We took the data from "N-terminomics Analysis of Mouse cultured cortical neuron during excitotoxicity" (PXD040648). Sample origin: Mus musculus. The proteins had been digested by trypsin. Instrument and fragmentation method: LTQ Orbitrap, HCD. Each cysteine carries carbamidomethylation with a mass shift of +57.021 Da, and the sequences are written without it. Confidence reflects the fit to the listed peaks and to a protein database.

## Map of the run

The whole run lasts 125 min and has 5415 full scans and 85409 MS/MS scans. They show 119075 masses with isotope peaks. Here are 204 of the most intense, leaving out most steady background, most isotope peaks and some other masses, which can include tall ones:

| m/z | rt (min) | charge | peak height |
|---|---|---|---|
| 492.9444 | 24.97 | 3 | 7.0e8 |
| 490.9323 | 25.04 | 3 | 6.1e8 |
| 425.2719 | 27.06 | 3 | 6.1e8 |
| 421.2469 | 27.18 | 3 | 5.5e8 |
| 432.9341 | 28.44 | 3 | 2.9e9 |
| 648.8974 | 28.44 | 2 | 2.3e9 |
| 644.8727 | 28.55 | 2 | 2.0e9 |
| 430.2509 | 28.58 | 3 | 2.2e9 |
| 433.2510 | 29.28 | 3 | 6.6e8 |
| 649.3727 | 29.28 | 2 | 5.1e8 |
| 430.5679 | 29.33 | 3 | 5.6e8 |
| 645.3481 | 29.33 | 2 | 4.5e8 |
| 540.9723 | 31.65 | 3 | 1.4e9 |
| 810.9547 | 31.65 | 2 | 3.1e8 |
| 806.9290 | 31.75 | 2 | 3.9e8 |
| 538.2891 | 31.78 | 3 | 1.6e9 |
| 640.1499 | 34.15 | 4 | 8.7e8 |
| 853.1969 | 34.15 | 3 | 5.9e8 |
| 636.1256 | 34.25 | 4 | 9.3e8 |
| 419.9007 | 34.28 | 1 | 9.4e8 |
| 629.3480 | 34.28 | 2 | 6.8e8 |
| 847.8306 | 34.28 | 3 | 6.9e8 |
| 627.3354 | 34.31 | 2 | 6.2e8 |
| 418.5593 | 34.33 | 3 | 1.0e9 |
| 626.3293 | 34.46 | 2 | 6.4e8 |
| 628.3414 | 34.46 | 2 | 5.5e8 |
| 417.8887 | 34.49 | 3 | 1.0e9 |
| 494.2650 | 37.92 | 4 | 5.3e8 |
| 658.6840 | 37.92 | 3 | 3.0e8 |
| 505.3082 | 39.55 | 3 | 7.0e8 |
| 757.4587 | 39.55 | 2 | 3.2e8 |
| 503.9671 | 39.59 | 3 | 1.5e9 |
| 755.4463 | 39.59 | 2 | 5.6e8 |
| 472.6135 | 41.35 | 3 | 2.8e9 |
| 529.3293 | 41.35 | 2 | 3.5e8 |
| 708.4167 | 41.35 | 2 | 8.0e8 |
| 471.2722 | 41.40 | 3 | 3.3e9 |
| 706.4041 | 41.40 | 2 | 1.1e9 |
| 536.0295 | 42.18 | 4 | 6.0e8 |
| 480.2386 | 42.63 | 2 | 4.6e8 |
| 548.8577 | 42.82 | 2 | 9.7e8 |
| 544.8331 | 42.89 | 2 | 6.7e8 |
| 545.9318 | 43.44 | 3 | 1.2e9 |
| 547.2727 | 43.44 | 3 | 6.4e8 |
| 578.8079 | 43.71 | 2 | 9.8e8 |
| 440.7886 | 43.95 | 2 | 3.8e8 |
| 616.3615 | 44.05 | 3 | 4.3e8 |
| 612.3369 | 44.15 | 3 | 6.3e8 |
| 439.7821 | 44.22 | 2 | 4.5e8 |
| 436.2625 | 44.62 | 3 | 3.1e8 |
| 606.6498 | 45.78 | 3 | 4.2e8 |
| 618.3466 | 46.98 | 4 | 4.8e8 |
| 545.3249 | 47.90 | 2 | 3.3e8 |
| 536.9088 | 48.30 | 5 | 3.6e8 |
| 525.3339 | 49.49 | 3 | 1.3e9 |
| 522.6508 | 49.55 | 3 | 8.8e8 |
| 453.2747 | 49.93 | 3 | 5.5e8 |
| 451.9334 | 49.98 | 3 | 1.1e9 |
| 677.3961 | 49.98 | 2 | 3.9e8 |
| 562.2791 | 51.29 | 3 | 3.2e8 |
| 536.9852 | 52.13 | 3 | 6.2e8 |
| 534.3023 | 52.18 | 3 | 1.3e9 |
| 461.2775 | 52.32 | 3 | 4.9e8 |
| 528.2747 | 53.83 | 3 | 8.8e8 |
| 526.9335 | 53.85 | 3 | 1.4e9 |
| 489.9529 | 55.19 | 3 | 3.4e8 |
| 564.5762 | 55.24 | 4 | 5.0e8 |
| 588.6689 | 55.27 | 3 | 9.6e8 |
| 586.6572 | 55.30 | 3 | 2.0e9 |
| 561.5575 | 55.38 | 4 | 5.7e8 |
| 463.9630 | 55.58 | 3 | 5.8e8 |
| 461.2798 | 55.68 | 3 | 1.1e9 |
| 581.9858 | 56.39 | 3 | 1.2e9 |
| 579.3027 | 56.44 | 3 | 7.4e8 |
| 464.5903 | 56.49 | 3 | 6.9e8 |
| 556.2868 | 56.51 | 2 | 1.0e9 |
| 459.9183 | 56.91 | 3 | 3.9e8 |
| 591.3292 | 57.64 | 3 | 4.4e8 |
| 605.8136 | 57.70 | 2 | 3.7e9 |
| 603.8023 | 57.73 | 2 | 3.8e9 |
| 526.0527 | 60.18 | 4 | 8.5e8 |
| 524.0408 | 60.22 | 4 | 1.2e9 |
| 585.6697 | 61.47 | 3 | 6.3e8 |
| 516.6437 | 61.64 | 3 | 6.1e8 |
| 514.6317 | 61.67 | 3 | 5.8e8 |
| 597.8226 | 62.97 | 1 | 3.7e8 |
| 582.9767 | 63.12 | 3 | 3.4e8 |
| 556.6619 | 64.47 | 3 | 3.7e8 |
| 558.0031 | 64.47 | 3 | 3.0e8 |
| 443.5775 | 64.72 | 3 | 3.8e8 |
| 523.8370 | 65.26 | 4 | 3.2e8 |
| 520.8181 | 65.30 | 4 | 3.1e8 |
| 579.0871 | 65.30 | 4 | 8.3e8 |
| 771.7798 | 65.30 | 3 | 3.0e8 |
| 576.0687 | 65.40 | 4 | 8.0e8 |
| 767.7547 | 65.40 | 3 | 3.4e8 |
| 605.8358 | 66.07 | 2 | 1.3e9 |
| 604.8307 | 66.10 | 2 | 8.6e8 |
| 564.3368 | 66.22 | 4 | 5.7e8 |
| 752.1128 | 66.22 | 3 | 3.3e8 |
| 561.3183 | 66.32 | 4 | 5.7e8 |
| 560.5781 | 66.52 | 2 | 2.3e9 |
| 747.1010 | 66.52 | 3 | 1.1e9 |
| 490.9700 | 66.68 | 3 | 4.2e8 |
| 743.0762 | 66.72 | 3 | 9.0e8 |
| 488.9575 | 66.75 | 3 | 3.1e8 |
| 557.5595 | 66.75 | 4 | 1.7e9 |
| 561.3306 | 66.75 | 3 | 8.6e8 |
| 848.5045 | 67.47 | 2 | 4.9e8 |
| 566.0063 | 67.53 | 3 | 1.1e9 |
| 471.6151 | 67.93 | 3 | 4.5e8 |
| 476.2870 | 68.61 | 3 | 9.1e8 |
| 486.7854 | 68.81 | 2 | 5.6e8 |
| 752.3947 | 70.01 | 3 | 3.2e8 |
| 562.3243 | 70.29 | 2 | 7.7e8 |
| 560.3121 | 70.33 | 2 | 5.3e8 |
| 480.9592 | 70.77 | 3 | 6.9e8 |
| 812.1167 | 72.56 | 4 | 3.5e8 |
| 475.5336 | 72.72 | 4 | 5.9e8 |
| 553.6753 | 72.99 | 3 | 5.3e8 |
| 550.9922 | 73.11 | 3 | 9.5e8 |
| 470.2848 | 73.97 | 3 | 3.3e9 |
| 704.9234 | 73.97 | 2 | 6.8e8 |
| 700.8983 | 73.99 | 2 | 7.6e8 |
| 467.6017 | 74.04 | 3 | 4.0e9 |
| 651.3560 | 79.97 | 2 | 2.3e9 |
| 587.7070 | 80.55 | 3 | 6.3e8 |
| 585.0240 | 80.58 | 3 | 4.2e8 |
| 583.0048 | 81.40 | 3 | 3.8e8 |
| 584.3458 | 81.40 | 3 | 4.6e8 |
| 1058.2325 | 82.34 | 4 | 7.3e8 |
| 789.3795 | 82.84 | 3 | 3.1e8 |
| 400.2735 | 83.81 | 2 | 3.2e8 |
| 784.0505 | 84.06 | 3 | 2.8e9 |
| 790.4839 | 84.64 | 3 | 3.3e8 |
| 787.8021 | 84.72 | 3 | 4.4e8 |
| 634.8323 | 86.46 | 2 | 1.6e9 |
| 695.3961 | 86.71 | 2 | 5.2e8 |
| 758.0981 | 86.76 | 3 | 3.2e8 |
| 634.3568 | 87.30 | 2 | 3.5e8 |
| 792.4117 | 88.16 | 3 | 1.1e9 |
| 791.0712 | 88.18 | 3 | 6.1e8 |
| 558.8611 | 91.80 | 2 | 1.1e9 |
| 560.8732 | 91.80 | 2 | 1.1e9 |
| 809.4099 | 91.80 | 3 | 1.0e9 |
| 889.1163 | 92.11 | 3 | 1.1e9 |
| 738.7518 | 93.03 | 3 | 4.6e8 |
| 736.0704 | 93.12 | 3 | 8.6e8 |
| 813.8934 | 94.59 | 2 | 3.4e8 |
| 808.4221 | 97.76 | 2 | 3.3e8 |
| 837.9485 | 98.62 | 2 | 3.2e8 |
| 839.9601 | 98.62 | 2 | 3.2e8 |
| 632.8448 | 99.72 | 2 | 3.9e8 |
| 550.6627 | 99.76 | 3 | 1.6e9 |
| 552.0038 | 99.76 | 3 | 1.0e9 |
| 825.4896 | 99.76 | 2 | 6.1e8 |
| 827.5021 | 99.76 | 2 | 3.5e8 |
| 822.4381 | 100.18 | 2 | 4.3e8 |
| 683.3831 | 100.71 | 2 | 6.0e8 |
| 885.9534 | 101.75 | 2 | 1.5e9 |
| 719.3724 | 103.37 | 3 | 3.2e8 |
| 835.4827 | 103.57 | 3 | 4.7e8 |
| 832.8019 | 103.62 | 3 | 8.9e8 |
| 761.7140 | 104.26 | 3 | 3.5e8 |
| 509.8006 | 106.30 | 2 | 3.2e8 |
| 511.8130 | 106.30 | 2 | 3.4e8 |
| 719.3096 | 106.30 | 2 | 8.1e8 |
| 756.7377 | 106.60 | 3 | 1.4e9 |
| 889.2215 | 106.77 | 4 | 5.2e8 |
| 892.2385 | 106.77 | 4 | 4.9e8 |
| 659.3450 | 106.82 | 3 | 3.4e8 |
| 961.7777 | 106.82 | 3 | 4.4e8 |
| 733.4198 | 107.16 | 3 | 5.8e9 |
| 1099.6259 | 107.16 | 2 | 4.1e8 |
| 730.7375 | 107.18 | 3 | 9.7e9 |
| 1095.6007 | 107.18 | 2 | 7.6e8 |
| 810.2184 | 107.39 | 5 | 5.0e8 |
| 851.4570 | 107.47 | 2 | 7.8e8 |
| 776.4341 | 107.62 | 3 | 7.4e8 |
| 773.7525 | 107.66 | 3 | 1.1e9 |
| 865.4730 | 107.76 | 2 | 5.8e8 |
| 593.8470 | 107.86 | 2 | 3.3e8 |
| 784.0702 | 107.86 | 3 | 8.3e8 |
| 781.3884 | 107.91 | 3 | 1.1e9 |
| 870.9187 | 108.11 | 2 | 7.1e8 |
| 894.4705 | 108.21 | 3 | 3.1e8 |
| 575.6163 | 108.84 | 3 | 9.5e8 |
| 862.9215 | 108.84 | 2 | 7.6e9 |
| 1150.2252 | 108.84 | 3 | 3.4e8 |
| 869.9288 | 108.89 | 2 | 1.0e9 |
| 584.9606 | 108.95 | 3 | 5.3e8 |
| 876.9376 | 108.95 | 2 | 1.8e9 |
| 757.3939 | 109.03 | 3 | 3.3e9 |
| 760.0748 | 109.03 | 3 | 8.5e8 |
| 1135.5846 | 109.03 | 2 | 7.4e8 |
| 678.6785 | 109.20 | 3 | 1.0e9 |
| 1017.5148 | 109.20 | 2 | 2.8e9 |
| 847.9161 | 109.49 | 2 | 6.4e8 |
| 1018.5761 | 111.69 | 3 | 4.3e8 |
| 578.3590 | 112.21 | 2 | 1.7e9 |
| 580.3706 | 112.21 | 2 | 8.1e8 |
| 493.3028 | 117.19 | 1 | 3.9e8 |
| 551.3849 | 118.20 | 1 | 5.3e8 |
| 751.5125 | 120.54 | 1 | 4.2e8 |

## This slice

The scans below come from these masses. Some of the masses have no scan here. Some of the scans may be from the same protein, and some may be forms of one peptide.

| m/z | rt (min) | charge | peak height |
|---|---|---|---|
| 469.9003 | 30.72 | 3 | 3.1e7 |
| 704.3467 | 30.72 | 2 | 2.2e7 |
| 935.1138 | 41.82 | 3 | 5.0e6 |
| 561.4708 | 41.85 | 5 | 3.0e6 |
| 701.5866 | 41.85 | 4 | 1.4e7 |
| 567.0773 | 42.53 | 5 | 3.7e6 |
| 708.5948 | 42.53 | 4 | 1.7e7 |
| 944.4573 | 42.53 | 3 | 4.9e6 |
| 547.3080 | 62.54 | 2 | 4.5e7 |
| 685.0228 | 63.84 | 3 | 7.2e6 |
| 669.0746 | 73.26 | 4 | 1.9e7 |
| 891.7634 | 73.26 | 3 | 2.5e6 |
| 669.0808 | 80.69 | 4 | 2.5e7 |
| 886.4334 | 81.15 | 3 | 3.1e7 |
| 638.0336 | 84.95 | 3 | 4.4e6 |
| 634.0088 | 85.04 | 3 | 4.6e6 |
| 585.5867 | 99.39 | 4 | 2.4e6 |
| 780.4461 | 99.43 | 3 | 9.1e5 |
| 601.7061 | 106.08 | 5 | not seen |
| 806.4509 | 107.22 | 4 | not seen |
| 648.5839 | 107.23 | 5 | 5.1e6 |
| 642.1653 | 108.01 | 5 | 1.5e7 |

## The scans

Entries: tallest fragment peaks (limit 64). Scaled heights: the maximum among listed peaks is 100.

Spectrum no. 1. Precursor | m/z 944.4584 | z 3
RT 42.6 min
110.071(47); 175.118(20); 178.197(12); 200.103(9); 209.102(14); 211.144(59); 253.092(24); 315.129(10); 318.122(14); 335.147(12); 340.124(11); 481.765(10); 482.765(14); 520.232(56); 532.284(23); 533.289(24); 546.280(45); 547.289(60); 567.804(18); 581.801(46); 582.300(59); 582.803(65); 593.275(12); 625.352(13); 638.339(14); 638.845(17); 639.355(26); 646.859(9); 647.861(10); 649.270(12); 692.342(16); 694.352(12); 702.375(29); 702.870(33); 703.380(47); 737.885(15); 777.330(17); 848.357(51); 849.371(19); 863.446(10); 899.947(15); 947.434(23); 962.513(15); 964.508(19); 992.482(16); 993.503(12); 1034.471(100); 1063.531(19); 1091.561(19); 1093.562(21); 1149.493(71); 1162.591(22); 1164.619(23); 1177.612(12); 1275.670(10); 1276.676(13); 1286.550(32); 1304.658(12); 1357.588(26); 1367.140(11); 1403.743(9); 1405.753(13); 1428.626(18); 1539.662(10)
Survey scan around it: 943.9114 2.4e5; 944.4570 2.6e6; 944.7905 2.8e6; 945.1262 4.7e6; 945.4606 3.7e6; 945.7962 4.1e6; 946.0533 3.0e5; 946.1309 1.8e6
Fragment ions:
175.118: y1
335.147: y2
520.232: y4
649.270: y5
777.330: y6
848.357: y7
947.434: y8
1034.471: y9
1149.493: y10
1286.550: y11
1357.588: y12
1428.626: y13
692.342: b5
962.513: b7
481.765: b7^2
1091.561: b8
546.280: b8^2
1162.591: b9
581.801: b9^2
1275.670: b10
638.339: b10^2
1403.743: b11
702.375: b11^2
737.885: b12^2
992.482: b17^2
318.122: y2-NH3
1539.662: y14-NH3
200.103: b3-NH3^2
209.102: AH internal
253.092: HD internal
315.129: NEA internal
340.124: HDS internal
547.289: FEK[Dimethyl]N internal
593.275: K[Dimethyl]CFE internal
110.071: Imm-H
582.300: b9^2+i
582.803: b9^2+2i
638.845: b10^2+i
1276.676: b10+i
Candidate: [Dimethyl]-AK[Dimethyl]CFEK[Dimethyl]NEAIQAAHDSVAQEGQCR
Reliability: 0.90
Other possibilities: none in contention
Protein: Ubiquitin carboxyl-terminal hydrolase isozyme L1 (Uchl1, Q9R0P9)

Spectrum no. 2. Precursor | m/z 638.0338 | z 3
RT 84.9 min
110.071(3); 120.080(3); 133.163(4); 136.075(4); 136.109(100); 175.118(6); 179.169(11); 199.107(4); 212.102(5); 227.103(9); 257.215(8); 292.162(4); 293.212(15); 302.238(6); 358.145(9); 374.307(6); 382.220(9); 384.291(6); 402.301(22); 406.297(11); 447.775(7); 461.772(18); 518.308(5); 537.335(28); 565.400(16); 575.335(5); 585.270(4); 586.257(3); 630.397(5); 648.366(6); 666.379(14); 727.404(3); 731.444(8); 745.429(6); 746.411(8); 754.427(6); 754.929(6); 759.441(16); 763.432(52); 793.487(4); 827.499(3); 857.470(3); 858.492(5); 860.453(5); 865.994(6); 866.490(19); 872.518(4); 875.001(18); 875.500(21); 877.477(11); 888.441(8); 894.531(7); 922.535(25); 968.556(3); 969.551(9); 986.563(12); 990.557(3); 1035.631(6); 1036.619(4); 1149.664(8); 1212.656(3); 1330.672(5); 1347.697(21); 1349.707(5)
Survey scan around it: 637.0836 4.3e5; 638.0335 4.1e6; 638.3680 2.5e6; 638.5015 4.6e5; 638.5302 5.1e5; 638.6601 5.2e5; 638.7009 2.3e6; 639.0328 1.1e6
Fragment ions:
179.169: y1
293.212: y2
406.297: y3
537.335: y4
666.379: y5
763.432: y6
382.220: y6^2
877.477: y7
990.557: y8
1347.697: y11
754.427: y12^2
875.001: y14^2
292.162: b2
565.400: b4
793.487: b6
922.535: b7
461.772: b7^2
1035.631: b8
518.308: b8^2
1149.664: b9
575.335: b9^2
648.366: y5-H2O
745.429: y6-H2O
746.411: y6-NH3
860.453: y7-NH3
1330.672: y11-NH3
865.994: y14-H2O^2
866.490: y14-NH3^2
136.109: a1
199.107: PE-CO internal
212.102: NP internal
227.103: PE internal
358.145: PME internal
402.301: QLK[Dimethyl:2H(4)] internal
585.270: PMEIN internal
754.929: y12^2+i
875.500: y14^2+i
Candidate: [Dimethyl:2H(4)]-MQLK[Dimethyl:2H(4)]PMEINPEMLNK[Dimethyl:2H(4)]
Reliability: 0.90
Other possibilities: none in contention
Protein: Ubiquitin carboxyl-terminal hydrolase isozyme L1 (Uchl1, Q9R0P9)

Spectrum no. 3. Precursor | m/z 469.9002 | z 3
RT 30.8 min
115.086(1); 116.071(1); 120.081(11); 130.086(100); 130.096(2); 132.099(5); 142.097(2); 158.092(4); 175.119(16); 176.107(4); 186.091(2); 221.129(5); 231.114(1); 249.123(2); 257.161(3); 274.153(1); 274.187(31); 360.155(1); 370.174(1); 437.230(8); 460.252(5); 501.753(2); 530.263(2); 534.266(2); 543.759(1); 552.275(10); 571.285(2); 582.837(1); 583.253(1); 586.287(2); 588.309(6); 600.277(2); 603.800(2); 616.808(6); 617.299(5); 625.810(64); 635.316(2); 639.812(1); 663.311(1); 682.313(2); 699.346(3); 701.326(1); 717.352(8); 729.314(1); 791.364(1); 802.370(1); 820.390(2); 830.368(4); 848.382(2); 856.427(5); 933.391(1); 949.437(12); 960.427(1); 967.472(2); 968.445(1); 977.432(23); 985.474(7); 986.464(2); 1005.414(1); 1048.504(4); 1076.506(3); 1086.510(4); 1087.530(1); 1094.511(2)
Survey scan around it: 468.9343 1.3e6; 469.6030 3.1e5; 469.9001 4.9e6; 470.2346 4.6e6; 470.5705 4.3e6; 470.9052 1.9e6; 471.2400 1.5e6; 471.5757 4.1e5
Fragment ions:
175.119: y1
274.187: y2
460.252: y4
588.309: y5
717.352: y6
437.230: y7^2
501.753: y8^2
552.275: y9^2
625.810: y10^2
820.390: b6
158.092: y1-NH3
257.161: y2-NH3
571.285: y5-NH3
699.346: y6-H2O
856.427: y7-NH3
985.474: y8-NH3
1086.510: y9-NH3
543.759: y9-NH3^2
616.808: y10-H2O^2
802.370: b6-H2O
130.086: a1
221.129: FT-CO internal
231.114: FT-H2O internal
249.123: FT internal
534.266: FTER internal
120.081: Imm-F
Candidate: [Dimethyl]-EFTEREQGEVR
Reliability: 0.90
Other possibilities: none in contention
Protein: Ubiquitin carboxyl-terminal hydrolase isozyme L1 (Uchl1, Q9R0P9)

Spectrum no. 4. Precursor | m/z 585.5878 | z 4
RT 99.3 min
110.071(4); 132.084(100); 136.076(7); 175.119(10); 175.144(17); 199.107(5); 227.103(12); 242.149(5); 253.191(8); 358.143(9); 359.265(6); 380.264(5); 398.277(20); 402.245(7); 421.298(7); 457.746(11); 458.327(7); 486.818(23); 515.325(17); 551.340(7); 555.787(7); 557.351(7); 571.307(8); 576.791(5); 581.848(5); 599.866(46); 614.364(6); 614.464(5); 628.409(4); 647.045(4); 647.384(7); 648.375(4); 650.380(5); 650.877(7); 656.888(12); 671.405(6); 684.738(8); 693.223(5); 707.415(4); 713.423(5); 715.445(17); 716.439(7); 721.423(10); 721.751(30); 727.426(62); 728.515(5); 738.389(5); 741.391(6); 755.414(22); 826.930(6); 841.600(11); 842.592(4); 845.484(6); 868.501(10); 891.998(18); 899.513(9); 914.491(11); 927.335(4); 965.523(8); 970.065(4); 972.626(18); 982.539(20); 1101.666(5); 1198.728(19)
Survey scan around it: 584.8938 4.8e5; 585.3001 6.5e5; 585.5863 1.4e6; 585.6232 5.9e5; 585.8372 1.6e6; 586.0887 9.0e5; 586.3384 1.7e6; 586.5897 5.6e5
Fragment ions:
175.144: y1
359.265: y3
458.327: y4
614.464: y5
728.515: y6
841.600: y7
421.298: y7^2
972.626: y8
486.818: y8^2
1101.666: y9
551.340: y9^2
1198.728: y10
599.866: y10^2
656.888: y11^2
713.423: y12^2
891.998: y15^2
970.065: y16^2
647.045: y16^3
684.738: y17^3
727.426: y18^3
557.351: b4
914.491: b7
457.746: b7^2
571.307: b9^2
648.375: y11-NH3^2
982.539: b16-NH3^2
132.084: a1
199.107: PE-CO internal
227.103: PE internal
242.149: QL internal
358.143: PME internal
398.277: QLK[Dimethyl] internal
647.384: y16^3+i
Candidate: [Dimethyl]-MQLK[Dimethyl]PMEINPEMLNK[Dimethyl]VLAK[Dimethyl]
Reliability: 0.90
Other possibilities: none in contention
Protein: Ubiquitin carboxyl-terminal hydrolase isozyme L1 (Uchl1, Q9R0P9)

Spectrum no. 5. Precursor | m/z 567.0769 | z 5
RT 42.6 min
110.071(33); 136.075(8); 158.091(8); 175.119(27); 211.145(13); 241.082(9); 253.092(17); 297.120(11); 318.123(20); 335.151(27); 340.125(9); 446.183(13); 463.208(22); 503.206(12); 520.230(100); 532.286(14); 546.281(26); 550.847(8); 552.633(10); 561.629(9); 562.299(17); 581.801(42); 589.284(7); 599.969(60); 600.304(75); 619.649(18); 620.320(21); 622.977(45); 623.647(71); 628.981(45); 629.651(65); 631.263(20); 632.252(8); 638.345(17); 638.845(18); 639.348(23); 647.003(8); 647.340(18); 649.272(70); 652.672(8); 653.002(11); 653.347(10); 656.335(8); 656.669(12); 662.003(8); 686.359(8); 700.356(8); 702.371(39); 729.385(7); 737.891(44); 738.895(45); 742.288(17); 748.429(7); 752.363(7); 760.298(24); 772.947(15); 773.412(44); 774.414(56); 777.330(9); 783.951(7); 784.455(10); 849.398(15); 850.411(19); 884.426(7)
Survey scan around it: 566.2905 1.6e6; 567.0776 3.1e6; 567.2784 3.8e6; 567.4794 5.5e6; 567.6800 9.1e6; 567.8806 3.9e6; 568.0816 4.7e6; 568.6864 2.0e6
Same neutral mass as scan 1, at another charge and at about the same time. Shared peaks include scan 1's b10^2, b11^2, b12^2, y1, y2, y4, y5 and y6.
Fragment ions:
175.119: y1
335.151: y2
463.208: y3
520.230: y4
649.272: y5
777.330: y6
546.281: b8^2
581.801: b9^2
638.345: b10^2
702.371: b11^2
737.891: b12^2
773.412: b13^2
561.629: b14^3
599.969: b15^3
628.981: b16^3
662.003: b17^3
158.091: y1-NH3
318.123: y2-NH3
446.183: y3-NH3
503.206: y4-NH3
631.263: y5-H2O
632.252: y5-NH3
760.298: y6-NH3
253.092: HD internal
340.125: HDS internal
110.071: Imm-H
600.304: b15^3+i
638.845: b10^2+i
639.348: b10^2+2i
Candidate: [Dimethyl]-AK[Dimethyl]CFEK[Dimethyl]NEAIQAAHDSVAQEGQCR
Reliability: 0.90
Other possibilities: none in contention
Protein: Ubiquitin carboxyl-terminal hydrolase isozyme L1 (Uchl1, Q9R0P9)

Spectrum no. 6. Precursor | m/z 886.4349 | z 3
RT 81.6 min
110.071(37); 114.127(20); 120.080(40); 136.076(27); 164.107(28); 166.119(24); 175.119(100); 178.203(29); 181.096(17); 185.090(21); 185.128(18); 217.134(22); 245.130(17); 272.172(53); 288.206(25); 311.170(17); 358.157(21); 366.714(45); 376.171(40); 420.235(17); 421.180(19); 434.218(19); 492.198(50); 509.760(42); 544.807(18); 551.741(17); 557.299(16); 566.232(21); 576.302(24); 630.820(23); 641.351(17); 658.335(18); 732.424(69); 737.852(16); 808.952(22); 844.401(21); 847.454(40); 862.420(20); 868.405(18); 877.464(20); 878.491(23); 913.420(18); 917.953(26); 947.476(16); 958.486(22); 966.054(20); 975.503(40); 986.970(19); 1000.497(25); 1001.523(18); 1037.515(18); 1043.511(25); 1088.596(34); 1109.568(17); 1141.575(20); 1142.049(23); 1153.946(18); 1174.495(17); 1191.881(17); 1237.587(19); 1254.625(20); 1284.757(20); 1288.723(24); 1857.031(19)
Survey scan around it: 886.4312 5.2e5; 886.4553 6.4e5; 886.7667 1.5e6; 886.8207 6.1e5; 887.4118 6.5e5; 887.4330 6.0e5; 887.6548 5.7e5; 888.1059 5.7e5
Fragment ions:
175.119: y1
434.218: y3
732.424: y6
366.714: y6^2
847.454: y7
975.503: y8
1088.596: y9
544.807: y9^2
1288.723: y11
917.953: y17^2
1043.511: y19^2
1141.575: y21^2
376.171: b3
958.486: y8-NH3
1254.625: y23-H2O^2
358.157: b3-H2O
862.420: b8-H2O
110.071: Imm-H
120.080: Imm-F
Candidate: MPFPVNHGASSEDSLLQDAAK[Dimethyl]VCR
Reliability: 0.40
Other possibilities: none in contention
Protein: Ubiquitin carboxyl-terminal hydrolase isozyme L1 (Uchl1, Q9R0P9), if the peptide is right

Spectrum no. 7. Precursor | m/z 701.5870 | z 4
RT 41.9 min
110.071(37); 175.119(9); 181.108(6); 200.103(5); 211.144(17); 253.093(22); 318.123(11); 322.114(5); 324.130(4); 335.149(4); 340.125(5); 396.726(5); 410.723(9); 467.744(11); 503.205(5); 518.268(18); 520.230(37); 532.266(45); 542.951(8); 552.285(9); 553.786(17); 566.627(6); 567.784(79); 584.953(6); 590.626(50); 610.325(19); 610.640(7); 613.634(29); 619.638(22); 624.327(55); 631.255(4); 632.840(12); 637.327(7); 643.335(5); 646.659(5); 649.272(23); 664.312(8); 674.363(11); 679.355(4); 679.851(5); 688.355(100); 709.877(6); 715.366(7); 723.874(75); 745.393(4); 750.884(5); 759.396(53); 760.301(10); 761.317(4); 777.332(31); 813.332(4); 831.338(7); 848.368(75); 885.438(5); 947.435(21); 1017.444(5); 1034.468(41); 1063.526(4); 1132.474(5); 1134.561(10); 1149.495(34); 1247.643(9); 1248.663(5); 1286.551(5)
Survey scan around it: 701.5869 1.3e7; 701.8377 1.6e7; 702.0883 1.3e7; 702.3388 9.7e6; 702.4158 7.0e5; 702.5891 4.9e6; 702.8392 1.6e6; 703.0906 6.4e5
Against scan 5, the neutral mass is about 28.03 Da lighter. Recurring here: scan 5's y1, y2, y4, y5 and y6. Moved by the same mass, divided by the ion's charge: that scan's b8^2 to 532.266, b9^2 to 567.784, b10^2 to 624.327, b11^2 to 688.355, b12^2 to 723.874.
Fragment ions:
175.119: y1
335.149: y2
520.230: y4
649.272: y5
777.332: y6
848.368: y7
947.435: y8
1034.468: y9
1149.495: y10
1286.551: y11
664.312: b5
410.723: b6^2
467.744: b7^2
1063.526: b8
532.266: b8^2
1134.561: b9
567.784: b9^2
1247.643: b10
624.327: b10^2
688.355: b11^2
723.874: b12^2
759.396: b13^2
552.285: b14^3
885.438: b15^2
590.626: b15^3
619.638: b16^3
318.123: y2-NH3
503.205: y4-NH3
760.301: y6-NH3
831.338: y7-NH3
1017.444: y9-NH3
1132.474: y10-NH3
211.144: b2-NH3
679.355: b11-H2O^2
715.366: b12-NH3^2
750.884: b13-NH3^2
200.103: QA internal
253.093: HD internal
322.114: HDS-H2O internal
324.130: AHD internal
340.125: HDS internal
110.071: Imm-H
679.851: b11-H2O^2+i
Candidate: AK[Dimethyl]CFEK[Dimethyl]NEAIQAAHDSVAQEGQCR
Reliability: 0.85
Other possibilities: none in contention
Protein: Ubiquitin carboxyl-terminal hydrolase isozyme L1 (Uchl1, Q9R0P9)

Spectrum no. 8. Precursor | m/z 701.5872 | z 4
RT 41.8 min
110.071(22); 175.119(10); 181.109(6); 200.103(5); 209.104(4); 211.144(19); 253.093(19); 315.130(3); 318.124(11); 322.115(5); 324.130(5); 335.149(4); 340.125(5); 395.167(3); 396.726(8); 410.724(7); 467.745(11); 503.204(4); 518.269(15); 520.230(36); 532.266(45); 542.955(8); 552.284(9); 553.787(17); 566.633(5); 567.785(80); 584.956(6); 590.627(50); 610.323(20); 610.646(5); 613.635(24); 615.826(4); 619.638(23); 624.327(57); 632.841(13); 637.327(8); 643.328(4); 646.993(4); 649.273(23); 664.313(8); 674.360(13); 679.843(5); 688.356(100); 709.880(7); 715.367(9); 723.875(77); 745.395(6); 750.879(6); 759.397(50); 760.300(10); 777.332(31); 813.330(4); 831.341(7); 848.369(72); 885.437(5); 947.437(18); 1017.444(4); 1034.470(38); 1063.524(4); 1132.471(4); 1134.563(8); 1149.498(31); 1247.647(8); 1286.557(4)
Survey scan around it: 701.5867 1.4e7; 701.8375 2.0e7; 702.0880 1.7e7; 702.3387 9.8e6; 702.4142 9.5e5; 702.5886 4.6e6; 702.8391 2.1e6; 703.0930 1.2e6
The same precursor as scan 7 and at about the same time. The peaks in common include scan 7's y4, y5, y6, y7, y8, y9, y10 and y11.
Fragment ions:
175.119: y1
335.149: y2
520.230: y4
649.273: y5
777.332: y6
848.369: y7
947.437: y8
1034.470: y9
1149.498: y10
1286.557: y11
664.313: b5
410.724: b6^2
467.745: b7^2
1063.524: b8
532.266: b8^2
1134.563: b9
567.785: b9^2
1247.647: b10
624.327: b10^2
688.356: b11^2
723.875: b12^2
759.397: b13^2
552.284: b14^3
885.437: b15^2
590.627: b15^3
619.638: b16^3
318.124: y2-NH3
503.204: y4-NH3
760.300: y6-NH3
831.341: y7-NH3
1017.444: y9-NH3
1132.471: y10-NH3
211.144: b2-NH3
679.843: b11-NH3^2
715.367: b12-NH3^2
750.879: b13-NH3^2
181.109: AH-CO internal
200.103: QA internal
209.104: AH internal
253.093: HD internal
315.130: NEA internal
322.115: HDS-H2O internal
324.130: AHD internal
340.125: HDS internal
395.167: AAHD internal
110.071: Imm-H
Candidate: AK[Dimethyl]CFEK[Dimethyl]NEAIQAAHDSVAQEGQCR
Reliability: 0.85
Other possibilities: none in contention
Protein: Ubiquitin carboxyl-terminal hydrolase isozyme L1 (Uchl1, Q9R0P9)

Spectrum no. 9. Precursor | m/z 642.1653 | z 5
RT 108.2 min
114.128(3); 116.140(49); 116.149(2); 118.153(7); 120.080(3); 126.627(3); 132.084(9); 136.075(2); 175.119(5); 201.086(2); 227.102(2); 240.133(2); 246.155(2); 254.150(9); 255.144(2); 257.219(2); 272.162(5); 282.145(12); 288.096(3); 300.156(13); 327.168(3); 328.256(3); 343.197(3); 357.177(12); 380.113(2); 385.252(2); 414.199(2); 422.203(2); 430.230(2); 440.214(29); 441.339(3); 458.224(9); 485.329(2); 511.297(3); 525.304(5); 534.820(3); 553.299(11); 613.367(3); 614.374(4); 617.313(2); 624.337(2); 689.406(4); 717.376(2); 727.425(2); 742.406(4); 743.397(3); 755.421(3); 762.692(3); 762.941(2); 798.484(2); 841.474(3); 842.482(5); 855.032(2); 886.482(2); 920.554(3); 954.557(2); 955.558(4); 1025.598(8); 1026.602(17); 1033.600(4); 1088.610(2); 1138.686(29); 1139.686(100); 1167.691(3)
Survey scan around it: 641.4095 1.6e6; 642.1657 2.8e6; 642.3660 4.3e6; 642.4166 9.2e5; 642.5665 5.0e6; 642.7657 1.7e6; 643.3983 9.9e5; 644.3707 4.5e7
Fragment ions:
175.119: y1
617.313: y5
886.482: y8
798.484: y14^2
855.032: y15^2
920.554: y16^2
1033.600: y18^2
689.406: y18^3
727.425: y19^3
1025.598: y9-NH3
132.084: a1
Candidate: [Dimethyl]-MQLK[Dimethyl]PMEINPEMLNK[Dimethyl]VLAK[Dimethyl]LGVAGQWR
Reliability: 0.40
Other possibilities: none in contention
Protein: Ubiquitin carboxyl-terminal hydrolase isozyme L1 (Uchl1, Q9R0P9), if the peptide is right

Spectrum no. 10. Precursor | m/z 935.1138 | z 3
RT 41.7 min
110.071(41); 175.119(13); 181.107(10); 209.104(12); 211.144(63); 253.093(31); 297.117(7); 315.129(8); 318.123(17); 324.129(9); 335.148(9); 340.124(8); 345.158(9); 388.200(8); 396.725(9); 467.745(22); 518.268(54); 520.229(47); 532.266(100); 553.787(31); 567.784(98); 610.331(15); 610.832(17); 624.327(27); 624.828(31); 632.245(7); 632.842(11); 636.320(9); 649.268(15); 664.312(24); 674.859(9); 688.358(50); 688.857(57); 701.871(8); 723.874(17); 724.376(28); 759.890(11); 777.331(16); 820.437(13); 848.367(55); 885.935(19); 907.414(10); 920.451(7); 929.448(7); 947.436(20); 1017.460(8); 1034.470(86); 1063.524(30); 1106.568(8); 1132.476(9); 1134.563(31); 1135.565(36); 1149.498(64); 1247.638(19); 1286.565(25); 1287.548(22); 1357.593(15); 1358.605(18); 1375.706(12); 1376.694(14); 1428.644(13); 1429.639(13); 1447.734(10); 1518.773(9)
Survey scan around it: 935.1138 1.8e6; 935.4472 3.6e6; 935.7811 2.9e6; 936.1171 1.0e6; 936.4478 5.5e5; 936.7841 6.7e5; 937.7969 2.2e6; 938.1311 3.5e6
The same neutral mass as scan 8, at another charge and at about the same time. Recurring here: that scan's y4, y5, y6, y7, y8, y9, y10 and y11.
Fragment ions:
175.119: y1
335.148: y2
520.229: y4
649.268: y5
777.331: y6
848.367: y7
947.436: y8
1034.470: y9
1149.498: y10
1286.565: y11
1357.593: y12
1428.644: y13
388.200: b3
664.312: b5
820.437: b6
467.745: b7^2
1063.524: b8
532.266: b8^2
1134.563: b9
567.784: b9^2
1247.638: b10
624.327: b10^2
1375.706: b11
688.358: b11^2
723.874: b12^2
318.123: y2-NH3
632.245: y5-NH3
1132.476: y10-NH3
211.144: b2-NH3
636.320: a5
1106.568: a9
929.448: prec-NH3^3
181.107: AH-CO internal
209.104: AH internal
253.093: HD internal
297.117: NEA-H2O internal
315.129: NEA internal
324.129: AHD internal
340.124: HDS internal
110.071: Imm-H
624.828: b10^2+i
688.857: b11^2+i
724.376: b12^2+i
1135.565: b9+i
1358.605: y12+i
1429.639: y13+i
Candidate: AK[Dimethyl]CFEK[Dimethyl]NEAIQAAHDSVAQEGQCR
Reliability: 0.90
Other possibilities: none in contention
Protein: Ubiquitin carboxyl-terminal hydrolase isozyme L1 (Uchl1, Q9R0P9)

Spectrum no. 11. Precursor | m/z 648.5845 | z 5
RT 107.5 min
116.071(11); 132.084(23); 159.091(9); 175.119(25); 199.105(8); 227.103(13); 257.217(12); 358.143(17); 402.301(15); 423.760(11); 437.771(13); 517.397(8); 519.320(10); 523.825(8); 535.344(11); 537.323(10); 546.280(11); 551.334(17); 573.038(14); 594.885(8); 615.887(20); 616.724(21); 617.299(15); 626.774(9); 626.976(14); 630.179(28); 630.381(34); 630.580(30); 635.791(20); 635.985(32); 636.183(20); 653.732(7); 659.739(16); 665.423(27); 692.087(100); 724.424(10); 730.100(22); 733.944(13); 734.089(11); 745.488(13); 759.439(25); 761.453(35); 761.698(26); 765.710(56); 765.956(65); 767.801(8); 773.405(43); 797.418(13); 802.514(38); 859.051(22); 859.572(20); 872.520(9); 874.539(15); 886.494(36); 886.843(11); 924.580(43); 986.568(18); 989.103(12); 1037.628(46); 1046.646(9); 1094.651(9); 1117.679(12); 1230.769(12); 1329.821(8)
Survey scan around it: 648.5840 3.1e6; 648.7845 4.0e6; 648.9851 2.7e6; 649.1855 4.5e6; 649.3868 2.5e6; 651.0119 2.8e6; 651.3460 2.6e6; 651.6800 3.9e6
Fragment ions:
175.119: y1
546.280: y4
773.405: y7
886.494: y8
1046.646: y9
523.825: y9^2
1117.679: y10
1230.769: y11
615.887: y11^2
1329.821: y12
665.423: y12^2
745.488: y13^2
802.514: y14^2
535.344: y14^3
859.051: y15^2
573.038: y15^3
924.580: y16^2
616.724: y16^3
989.103: y17^2
659.739: y17^3
1037.628: y18^2
692.087: y18^3
1094.651: y19^2
730.100: y19^3
767.801: y20^3
886.843: y23^3
517.397: b4-CH4SO
635.791: prec-CH4SO^5
227.103: PE internal
358.143: PME internal
402.301: QLK[Dimethyl:2H(4)] internal
159.091: Imm-W
635.985: prec-CH4SO^5+i
636.183: prec-CH4SO^5+2i
Candidate: [Dimethyl:2H(4)]-M[Oxidation]QLK[Dimethyl:2H(4)]PMEINPEMLNK[Dimethyl:2H(4)]VLAK[Dimethyl:2H(4)]LGVAGQWR
Reliability: 0.70
Other possibilities: [Dimethyl:2H(4)]-MQLK[Dimethyl:2H(4)]PM[Oxidation]EINPEMLNK[Dimethyl:2H(4)]VLAK[Dimethyl:2H(4)]LGVAGQWR - 0.20
Too few site-determining ions to place the modification firmly.
Protein: Ubiquitin carboxyl-terminal hydrolase isozyme L1 (Uchl1, Q9R0P9)

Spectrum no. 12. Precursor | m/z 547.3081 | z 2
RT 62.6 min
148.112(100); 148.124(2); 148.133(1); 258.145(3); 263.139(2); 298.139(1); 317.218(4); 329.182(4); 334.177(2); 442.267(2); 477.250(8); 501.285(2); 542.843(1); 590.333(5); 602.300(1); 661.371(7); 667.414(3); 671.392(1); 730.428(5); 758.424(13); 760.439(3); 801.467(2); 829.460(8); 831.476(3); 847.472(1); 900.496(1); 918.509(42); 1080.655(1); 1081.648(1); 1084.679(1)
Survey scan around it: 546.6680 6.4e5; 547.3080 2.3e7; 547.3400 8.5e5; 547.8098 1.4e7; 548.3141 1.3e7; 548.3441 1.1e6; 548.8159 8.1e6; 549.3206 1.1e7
Fragment ions:
317.218: y3
477.250: y4
590.333: y5
661.371: y6
760.439: y7
831.476: y8
918.509: y9
263.139: b2
334.177: b3
900.496: y9-H2O
148.112: a1
258.145: SAV internal
329.182: SAVA internal
501.285: ALCK[Dimethyl] internal
Candidate: [Dimethyl]-FSAVALCK[Dimethyl]AA
Reliability: 0.90
Other possibilities: none in contention
Protein: Ubiquitin carboxyl-terminal hydrolase isozyme L1 (Uchl1, Q9R0P9)

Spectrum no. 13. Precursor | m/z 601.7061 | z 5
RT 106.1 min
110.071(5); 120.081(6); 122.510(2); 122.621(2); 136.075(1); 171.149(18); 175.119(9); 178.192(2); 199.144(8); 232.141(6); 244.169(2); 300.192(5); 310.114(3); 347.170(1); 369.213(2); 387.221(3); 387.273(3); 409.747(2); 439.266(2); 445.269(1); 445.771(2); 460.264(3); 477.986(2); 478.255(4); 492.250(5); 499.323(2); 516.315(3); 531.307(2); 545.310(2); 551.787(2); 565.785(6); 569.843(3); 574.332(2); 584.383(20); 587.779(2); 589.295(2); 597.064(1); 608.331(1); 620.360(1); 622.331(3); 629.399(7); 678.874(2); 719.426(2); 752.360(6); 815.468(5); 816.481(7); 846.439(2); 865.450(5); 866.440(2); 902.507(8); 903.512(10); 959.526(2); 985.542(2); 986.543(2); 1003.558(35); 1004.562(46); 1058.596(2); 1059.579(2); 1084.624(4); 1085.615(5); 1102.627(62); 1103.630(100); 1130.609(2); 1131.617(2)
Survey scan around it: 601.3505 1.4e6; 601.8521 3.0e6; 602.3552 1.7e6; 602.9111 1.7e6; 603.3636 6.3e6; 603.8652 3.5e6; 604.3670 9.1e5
Fragment ions:
175.119: y1
232.141: y2
347.170: y3
589.295: y5
752.360: y6
865.450: y7
587.779: y10^2
846.439: b7
492.250: b8^2
565.785: b9^2
622.331: b10^2
678.874: b11^2
866.440: b14^2
110.071: Imm-H
120.081: Imm-F
136.075: Imm-Y
Candidate: VDDK[Dimethyl]VNFHFILFNNVDGHLYELDGR
Reliability: 0.35
Other possibilities: none in contention
Protein: Ubiquitin carboxyl-terminal hydrolase isozyme L1 (Uchl1, Q9R0P9), if the peptide is right

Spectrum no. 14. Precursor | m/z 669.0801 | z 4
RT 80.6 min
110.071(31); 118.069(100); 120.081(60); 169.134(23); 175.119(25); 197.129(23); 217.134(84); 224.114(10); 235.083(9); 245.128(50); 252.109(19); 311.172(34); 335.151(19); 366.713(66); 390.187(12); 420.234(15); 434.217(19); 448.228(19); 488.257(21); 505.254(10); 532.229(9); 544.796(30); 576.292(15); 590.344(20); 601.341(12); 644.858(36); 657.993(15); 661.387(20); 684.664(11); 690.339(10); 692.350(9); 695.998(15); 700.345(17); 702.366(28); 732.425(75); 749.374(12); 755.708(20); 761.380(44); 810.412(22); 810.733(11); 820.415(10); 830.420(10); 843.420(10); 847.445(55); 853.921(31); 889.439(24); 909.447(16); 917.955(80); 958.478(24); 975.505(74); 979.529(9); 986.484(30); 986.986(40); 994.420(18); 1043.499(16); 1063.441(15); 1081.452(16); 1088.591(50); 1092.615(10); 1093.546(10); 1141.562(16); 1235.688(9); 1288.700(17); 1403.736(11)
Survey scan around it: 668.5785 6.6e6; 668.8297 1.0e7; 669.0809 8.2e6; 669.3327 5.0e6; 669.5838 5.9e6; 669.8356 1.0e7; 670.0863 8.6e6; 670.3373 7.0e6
Fragment ions:
175.119: y1
335.151: y2
434.217: y3
590.344: y4
661.387: y5
732.425: y6
366.713: y6^2
847.445: y7
975.505: y8
488.257: y8^2
1088.591: y9
544.796: y9^2
601.341: y10^2
1288.700: y11
644.858: y11^2
1403.736: y12
702.366: y12^2
810.412: y14^2
853.921: y15^2
889.439: y16^2
917.955: y17^2
986.484: y18^2
657.993: y18^3
1043.499: y19^2
695.998: y19^3
1141.562: y21^2
761.380: y21^3
830.420: y7-NH3
958.478: y8-NH3
909.447: y17-NH3^2
169.134: PV-CO internal
197.129: PV internal
217.134: PF-CO internal
224.114: NH-CO internal
245.128: PF internal
252.109: NH internal
311.172: PVN internal
448.228: PVNH internal
505.254: PVNHG internal
576.292: PVNHGA internal
692.350: PFPVNH internal
110.071: Imm-H
120.081: Imm-F
986.986: y18^2+i
Candidate: M[Oxidation]PFPVNHGASSEDSLLQDAAK[Dimethyl]VCR
Reliability: 0.90
Other possibilities: none in contention
Protein: Ubiquitin carboxyl-terminal hydrolase isozyme L1 (Uchl1, Q9R0P9)

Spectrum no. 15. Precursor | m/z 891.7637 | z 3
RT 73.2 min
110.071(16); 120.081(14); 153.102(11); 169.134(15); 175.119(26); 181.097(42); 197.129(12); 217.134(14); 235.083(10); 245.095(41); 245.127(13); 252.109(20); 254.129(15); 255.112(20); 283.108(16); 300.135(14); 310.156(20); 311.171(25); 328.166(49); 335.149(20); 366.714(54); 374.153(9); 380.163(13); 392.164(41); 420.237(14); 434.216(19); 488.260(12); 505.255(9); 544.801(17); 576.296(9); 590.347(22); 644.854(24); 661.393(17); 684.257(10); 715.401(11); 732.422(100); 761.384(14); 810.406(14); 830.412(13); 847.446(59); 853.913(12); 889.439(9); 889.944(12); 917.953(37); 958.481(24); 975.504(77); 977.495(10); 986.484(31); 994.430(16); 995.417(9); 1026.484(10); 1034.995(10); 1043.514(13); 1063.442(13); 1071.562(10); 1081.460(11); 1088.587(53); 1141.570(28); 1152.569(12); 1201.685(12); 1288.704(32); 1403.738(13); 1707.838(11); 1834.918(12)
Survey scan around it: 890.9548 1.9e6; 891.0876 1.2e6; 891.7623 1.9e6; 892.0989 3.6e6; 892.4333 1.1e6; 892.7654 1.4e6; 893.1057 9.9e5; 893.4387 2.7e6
Same neutral mass as scan 14, at another charge, but 7 min earlier. Shared peaks include that scan's y14^2, y15^2, y16^2, y17^2, y18^2, y19^2, y21^2 and y21^3.
Fragment ions:
175.119: y1
335.149: y2
434.216: y3
590.347: y4
661.393: y5
732.422: y6
366.714: y6^2
847.446: y7
975.504: y8
488.260: y8^2
1088.587: y9
544.801: y9^2
1201.685: y10
1288.704: y11
644.854: y11^2
1403.738: y12
810.406: y14^2
853.913: y15^2
889.439: y16^2
1834.918: y17
917.953: y17^2
986.484: y18^2
1043.514: y19^2
1141.570: y21^2
761.384: y21^3
245.095: b2
392.164: b3
715.401: y6-NH3
830.412: y7-NH3
958.481: y8-NH3
1071.562: y9-NH3
977.495: y18-H2O^2
1034.995: y19-NH3^2
181.097: b2-CH4SO
328.166: b3-CH4SO
374.153: b3-H2O
169.134: PV-CO internal
197.129: PV internal
217.134: PF-CO internal
245.127: PF internal
252.109: NH internal
311.171: PVN internal
505.255: PVNHG internal
110.071: Imm-H
120.081: Imm-F
889.944: y16^2+i
Candidate: M[Oxidation]PFPVNHGASSEDSLLQDAAK[Dimethyl]VCR
Reliability: 0.90
Other possibilities: none in contention
Protein: Ubiquitin carboxyl-terminal hydrolase isozyme L1 (Uchl1, Q9R0P9)

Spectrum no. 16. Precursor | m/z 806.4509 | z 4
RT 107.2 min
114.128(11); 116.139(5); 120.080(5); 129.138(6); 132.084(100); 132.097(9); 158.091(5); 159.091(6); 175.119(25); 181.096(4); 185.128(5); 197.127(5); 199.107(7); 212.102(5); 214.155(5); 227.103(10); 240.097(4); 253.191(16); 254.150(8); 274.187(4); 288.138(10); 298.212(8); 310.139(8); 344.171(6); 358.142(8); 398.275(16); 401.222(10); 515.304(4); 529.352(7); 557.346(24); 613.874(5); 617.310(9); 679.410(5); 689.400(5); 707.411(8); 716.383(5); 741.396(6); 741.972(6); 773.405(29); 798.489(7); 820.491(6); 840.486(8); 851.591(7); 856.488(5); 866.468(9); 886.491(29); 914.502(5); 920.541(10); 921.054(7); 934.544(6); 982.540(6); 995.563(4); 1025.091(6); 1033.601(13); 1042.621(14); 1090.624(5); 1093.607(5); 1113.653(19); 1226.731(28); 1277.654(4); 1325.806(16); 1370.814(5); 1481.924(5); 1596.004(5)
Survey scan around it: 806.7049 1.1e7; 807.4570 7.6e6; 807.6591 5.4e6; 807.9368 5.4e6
Fragment ions:
175.119: y1
617.310: y5
716.383: y6
773.405: y7
886.491: y8
1042.621: y9
1113.653: y10
1226.731: y11
613.874: y11^2
1325.806: y12
1481.924: y13
798.489: y14^2
920.541: y16^2
1033.601: y18^2
689.400: y18^3
1090.624: y19^2
288.138: b2
401.222: b3
557.346: b4
158.091: y1-NH3
344.171: y2-NH3
1025.091: y18-NH3^2
1093.607: b9-CH4SO
132.084: a1
529.352: a4
185.128: LA internal
199.107: PE-CO internal
212.102: NP internal
227.103: PE internal
358.142: PEM internal
398.275: QLK[Dimethyl] internal
515.304: MLNK[Dimethyl] internal
741.396: PEMLNK[Dimethyl] internal
159.091: Imm-W
Candidate: [Dimethyl]-MQLK[Dimethyl]PM[Oxidation]EINPEMLNK[Dimethyl]VLAK[Dimethyl]LGVAGQWR
Reliability: 0.90
Other possibilities: none in contention
Protein: Ubiquitin carboxyl-terminal hydrolase isozyme L1 (Uchl1, Q9R0P9)

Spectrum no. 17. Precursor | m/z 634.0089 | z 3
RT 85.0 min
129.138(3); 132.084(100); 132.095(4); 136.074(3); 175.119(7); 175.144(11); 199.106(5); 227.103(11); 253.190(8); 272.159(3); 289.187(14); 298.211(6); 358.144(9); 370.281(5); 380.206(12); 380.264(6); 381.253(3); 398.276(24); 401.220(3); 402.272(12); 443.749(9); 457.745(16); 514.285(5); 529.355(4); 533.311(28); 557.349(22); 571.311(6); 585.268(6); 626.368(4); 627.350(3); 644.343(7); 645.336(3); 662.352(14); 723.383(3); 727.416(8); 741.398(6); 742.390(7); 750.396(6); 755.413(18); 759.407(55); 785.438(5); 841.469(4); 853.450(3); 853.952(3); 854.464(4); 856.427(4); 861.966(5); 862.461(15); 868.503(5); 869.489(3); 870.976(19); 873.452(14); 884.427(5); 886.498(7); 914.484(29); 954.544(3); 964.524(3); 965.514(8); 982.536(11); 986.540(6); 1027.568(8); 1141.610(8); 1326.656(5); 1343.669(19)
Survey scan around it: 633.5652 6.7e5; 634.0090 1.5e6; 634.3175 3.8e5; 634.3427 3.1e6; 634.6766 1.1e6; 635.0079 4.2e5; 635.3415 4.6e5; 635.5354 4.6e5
Compared with scan 4, this peptide measures about 439.32 Da lighter. Shared peaks include that scan's b4, b7, b7^2, b9^2 and y1. Shifted by that mass, divided by the ion's charge: that scan's y7 to 402.272 (y3 here), y8 to 533.311 (y4 here), y9 to 662.352 (y5 here), y10 to 759.407 (y6 here), y10^2 to 380.206 (y6^2 here).
Fragment ions:
175.144: y1
289.187: y2
402.272: y3
533.311: y4
662.352: y5
759.407: y6
380.206: y6^2
873.452: y7
986.540: y8
1343.669: y11
750.396: y12^2
870.976: y14^2
401.220: b3
557.349: b4
785.438: b6
914.484: b7
457.745: b7^2
1027.568: b8
514.285: b8^2
1141.610: b9
571.311: b9^2
272.159: y2-NH3
644.343: y5-H2O
645.336: y5-NH3
741.398: y6-H2O
742.390: y6-NH3
856.427: y7-NH3
1326.656: y11-NH3
861.966: y14-H2O^2
862.461: y14-NH3^2
132.084: a1
529.355: a4
199.106: PE-CO internal
227.103: PE internal
358.144: PME internal
398.276: QLK[Dimethyl] internal
585.268: PMEIN internal
Candidate: [Dimethyl]-MQLK[Dimethyl]PMEINPEMLNK[Dimethyl]
Reliability: 0.90
Other possibilities: none in contention
Protein: Ubiquitin carboxyl-terminal hydrolase isozyme L1 (Uchl1, Q9R0P9)

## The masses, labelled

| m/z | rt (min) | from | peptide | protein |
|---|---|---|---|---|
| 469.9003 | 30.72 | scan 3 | [Dimethyl]-EFTEREQGEVR | Uchl1 |
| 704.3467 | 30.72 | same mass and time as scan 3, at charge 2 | [Dimethyl]-EFTEREQGEVR | Uchl1 |
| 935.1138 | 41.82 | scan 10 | AK[Dimethyl]CFEK[Dimethyl]NEAIQAAHDSVAQEGQCR | Uchl1 |
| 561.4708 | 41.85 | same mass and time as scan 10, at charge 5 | AK[Dimethyl]CFEK[Dimethyl]NEAIQAAHDSVAQEGQCR | Uchl1 |
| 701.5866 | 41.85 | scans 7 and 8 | AK[Dimethyl]CFEK[Dimethyl]NEAIQAAHDSVAQEGQCR | Uchl1 |
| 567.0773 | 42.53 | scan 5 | [Dimethyl]-AK[Dimethyl]CFEK[Dimethyl]NEAIQAAHDSVAQEGQCR | Uchl1 |
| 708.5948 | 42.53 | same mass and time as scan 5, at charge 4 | [Dimethyl]-AK[Dimethyl]CFEK[Dimethyl]NEAIQAAHDSVAQEGQCR | Uchl1 |
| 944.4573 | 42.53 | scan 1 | [Dimethyl]-AK[Dimethyl]CFEK[Dimethyl]NEAIQAAHDSVAQEGQCR | Uchl1 |
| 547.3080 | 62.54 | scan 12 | [Dimethyl]-FSAVALCK[Dimethyl]AA | Uchl1 |
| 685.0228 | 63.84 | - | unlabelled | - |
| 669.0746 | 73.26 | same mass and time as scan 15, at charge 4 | M[Oxidation]PFPVNHGASSEDSLLQDAAK[Dimethyl]VCR | Uchl1 |
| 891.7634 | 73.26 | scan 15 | M[Oxidation]PFPVNHGASSEDSLLQDAAK[Dimethyl]VCR | Uchl1 |
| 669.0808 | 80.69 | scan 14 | M[Oxidation]PFPVNHGASSEDSLLQDAAK[Dimethyl]VCR | Uchl1 |
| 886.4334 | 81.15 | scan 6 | MPFPVNHGASSEDSLLQDAAK[Dimethyl]VCR (only a guess) | Uchl1, if the peptide is right |
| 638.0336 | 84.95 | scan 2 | [Dimethyl:2H(4)]-MQLK[Dimethyl:2H(4)]PMEINPEMLNK[Dimethyl:2H(4)] | Uchl1 |
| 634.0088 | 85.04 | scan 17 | [Dimethyl]-MQLK[Dimethyl]PMEINPEMLNK[Dimethyl] | Uchl1 |
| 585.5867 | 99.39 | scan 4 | [Dimethyl]-MQLK[Dimethyl]PMEINPEMLNK[Dimethyl]VLAK[Dimethyl] | Uchl1 |
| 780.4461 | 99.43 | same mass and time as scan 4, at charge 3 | [Dimethyl]-MQLK[Dimethyl]PMEINPEMLNK[Dimethyl]VLAK[Dimethyl] | Uchl1 |
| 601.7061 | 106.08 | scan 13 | VDDK[Dimethyl]VNFHFILFNNVDGHLYELDGR (only a guess) | Uchl1, if the peptide is right |
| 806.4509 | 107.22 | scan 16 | [Dimethyl]-MQLK[Dimethyl]PM[Oxidation]EINPEMLNK[Dimethyl]VLAK[Dimethyl]LGVAGQWR | Uchl1 |
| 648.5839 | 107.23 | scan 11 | [Dimethyl:2H(4)]-M[Oxidation]QLK[Dimethyl:2H(4)]PMEINPEMLNK[Dimethyl:2H(4)]VLAK[Dimethyl:2H(4)]LGVAGQWR (site uncertain) | Uchl1 |
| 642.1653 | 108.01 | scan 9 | [Dimethyl]-MQLK[Dimethyl]PMEINPEMLNK[Dimethyl]VLAK[Dimethyl]LGVAGQWR (only a guess) | Uchl1, if the peptide is right |

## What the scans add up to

- Scans 1, 2, 3, 4, 5, 7, 8, 10, 11, 12, 14, 15, 16 and 17: 7 peptides of Ubiquitin carboxyl-terminal hydrolase isozyme L1 (Uchl1, Q9R0P9). These scans cover residues 1-27, 130-153 and 179-223 of its 223 residues. Scans 6, 9 and 13 may belong here too.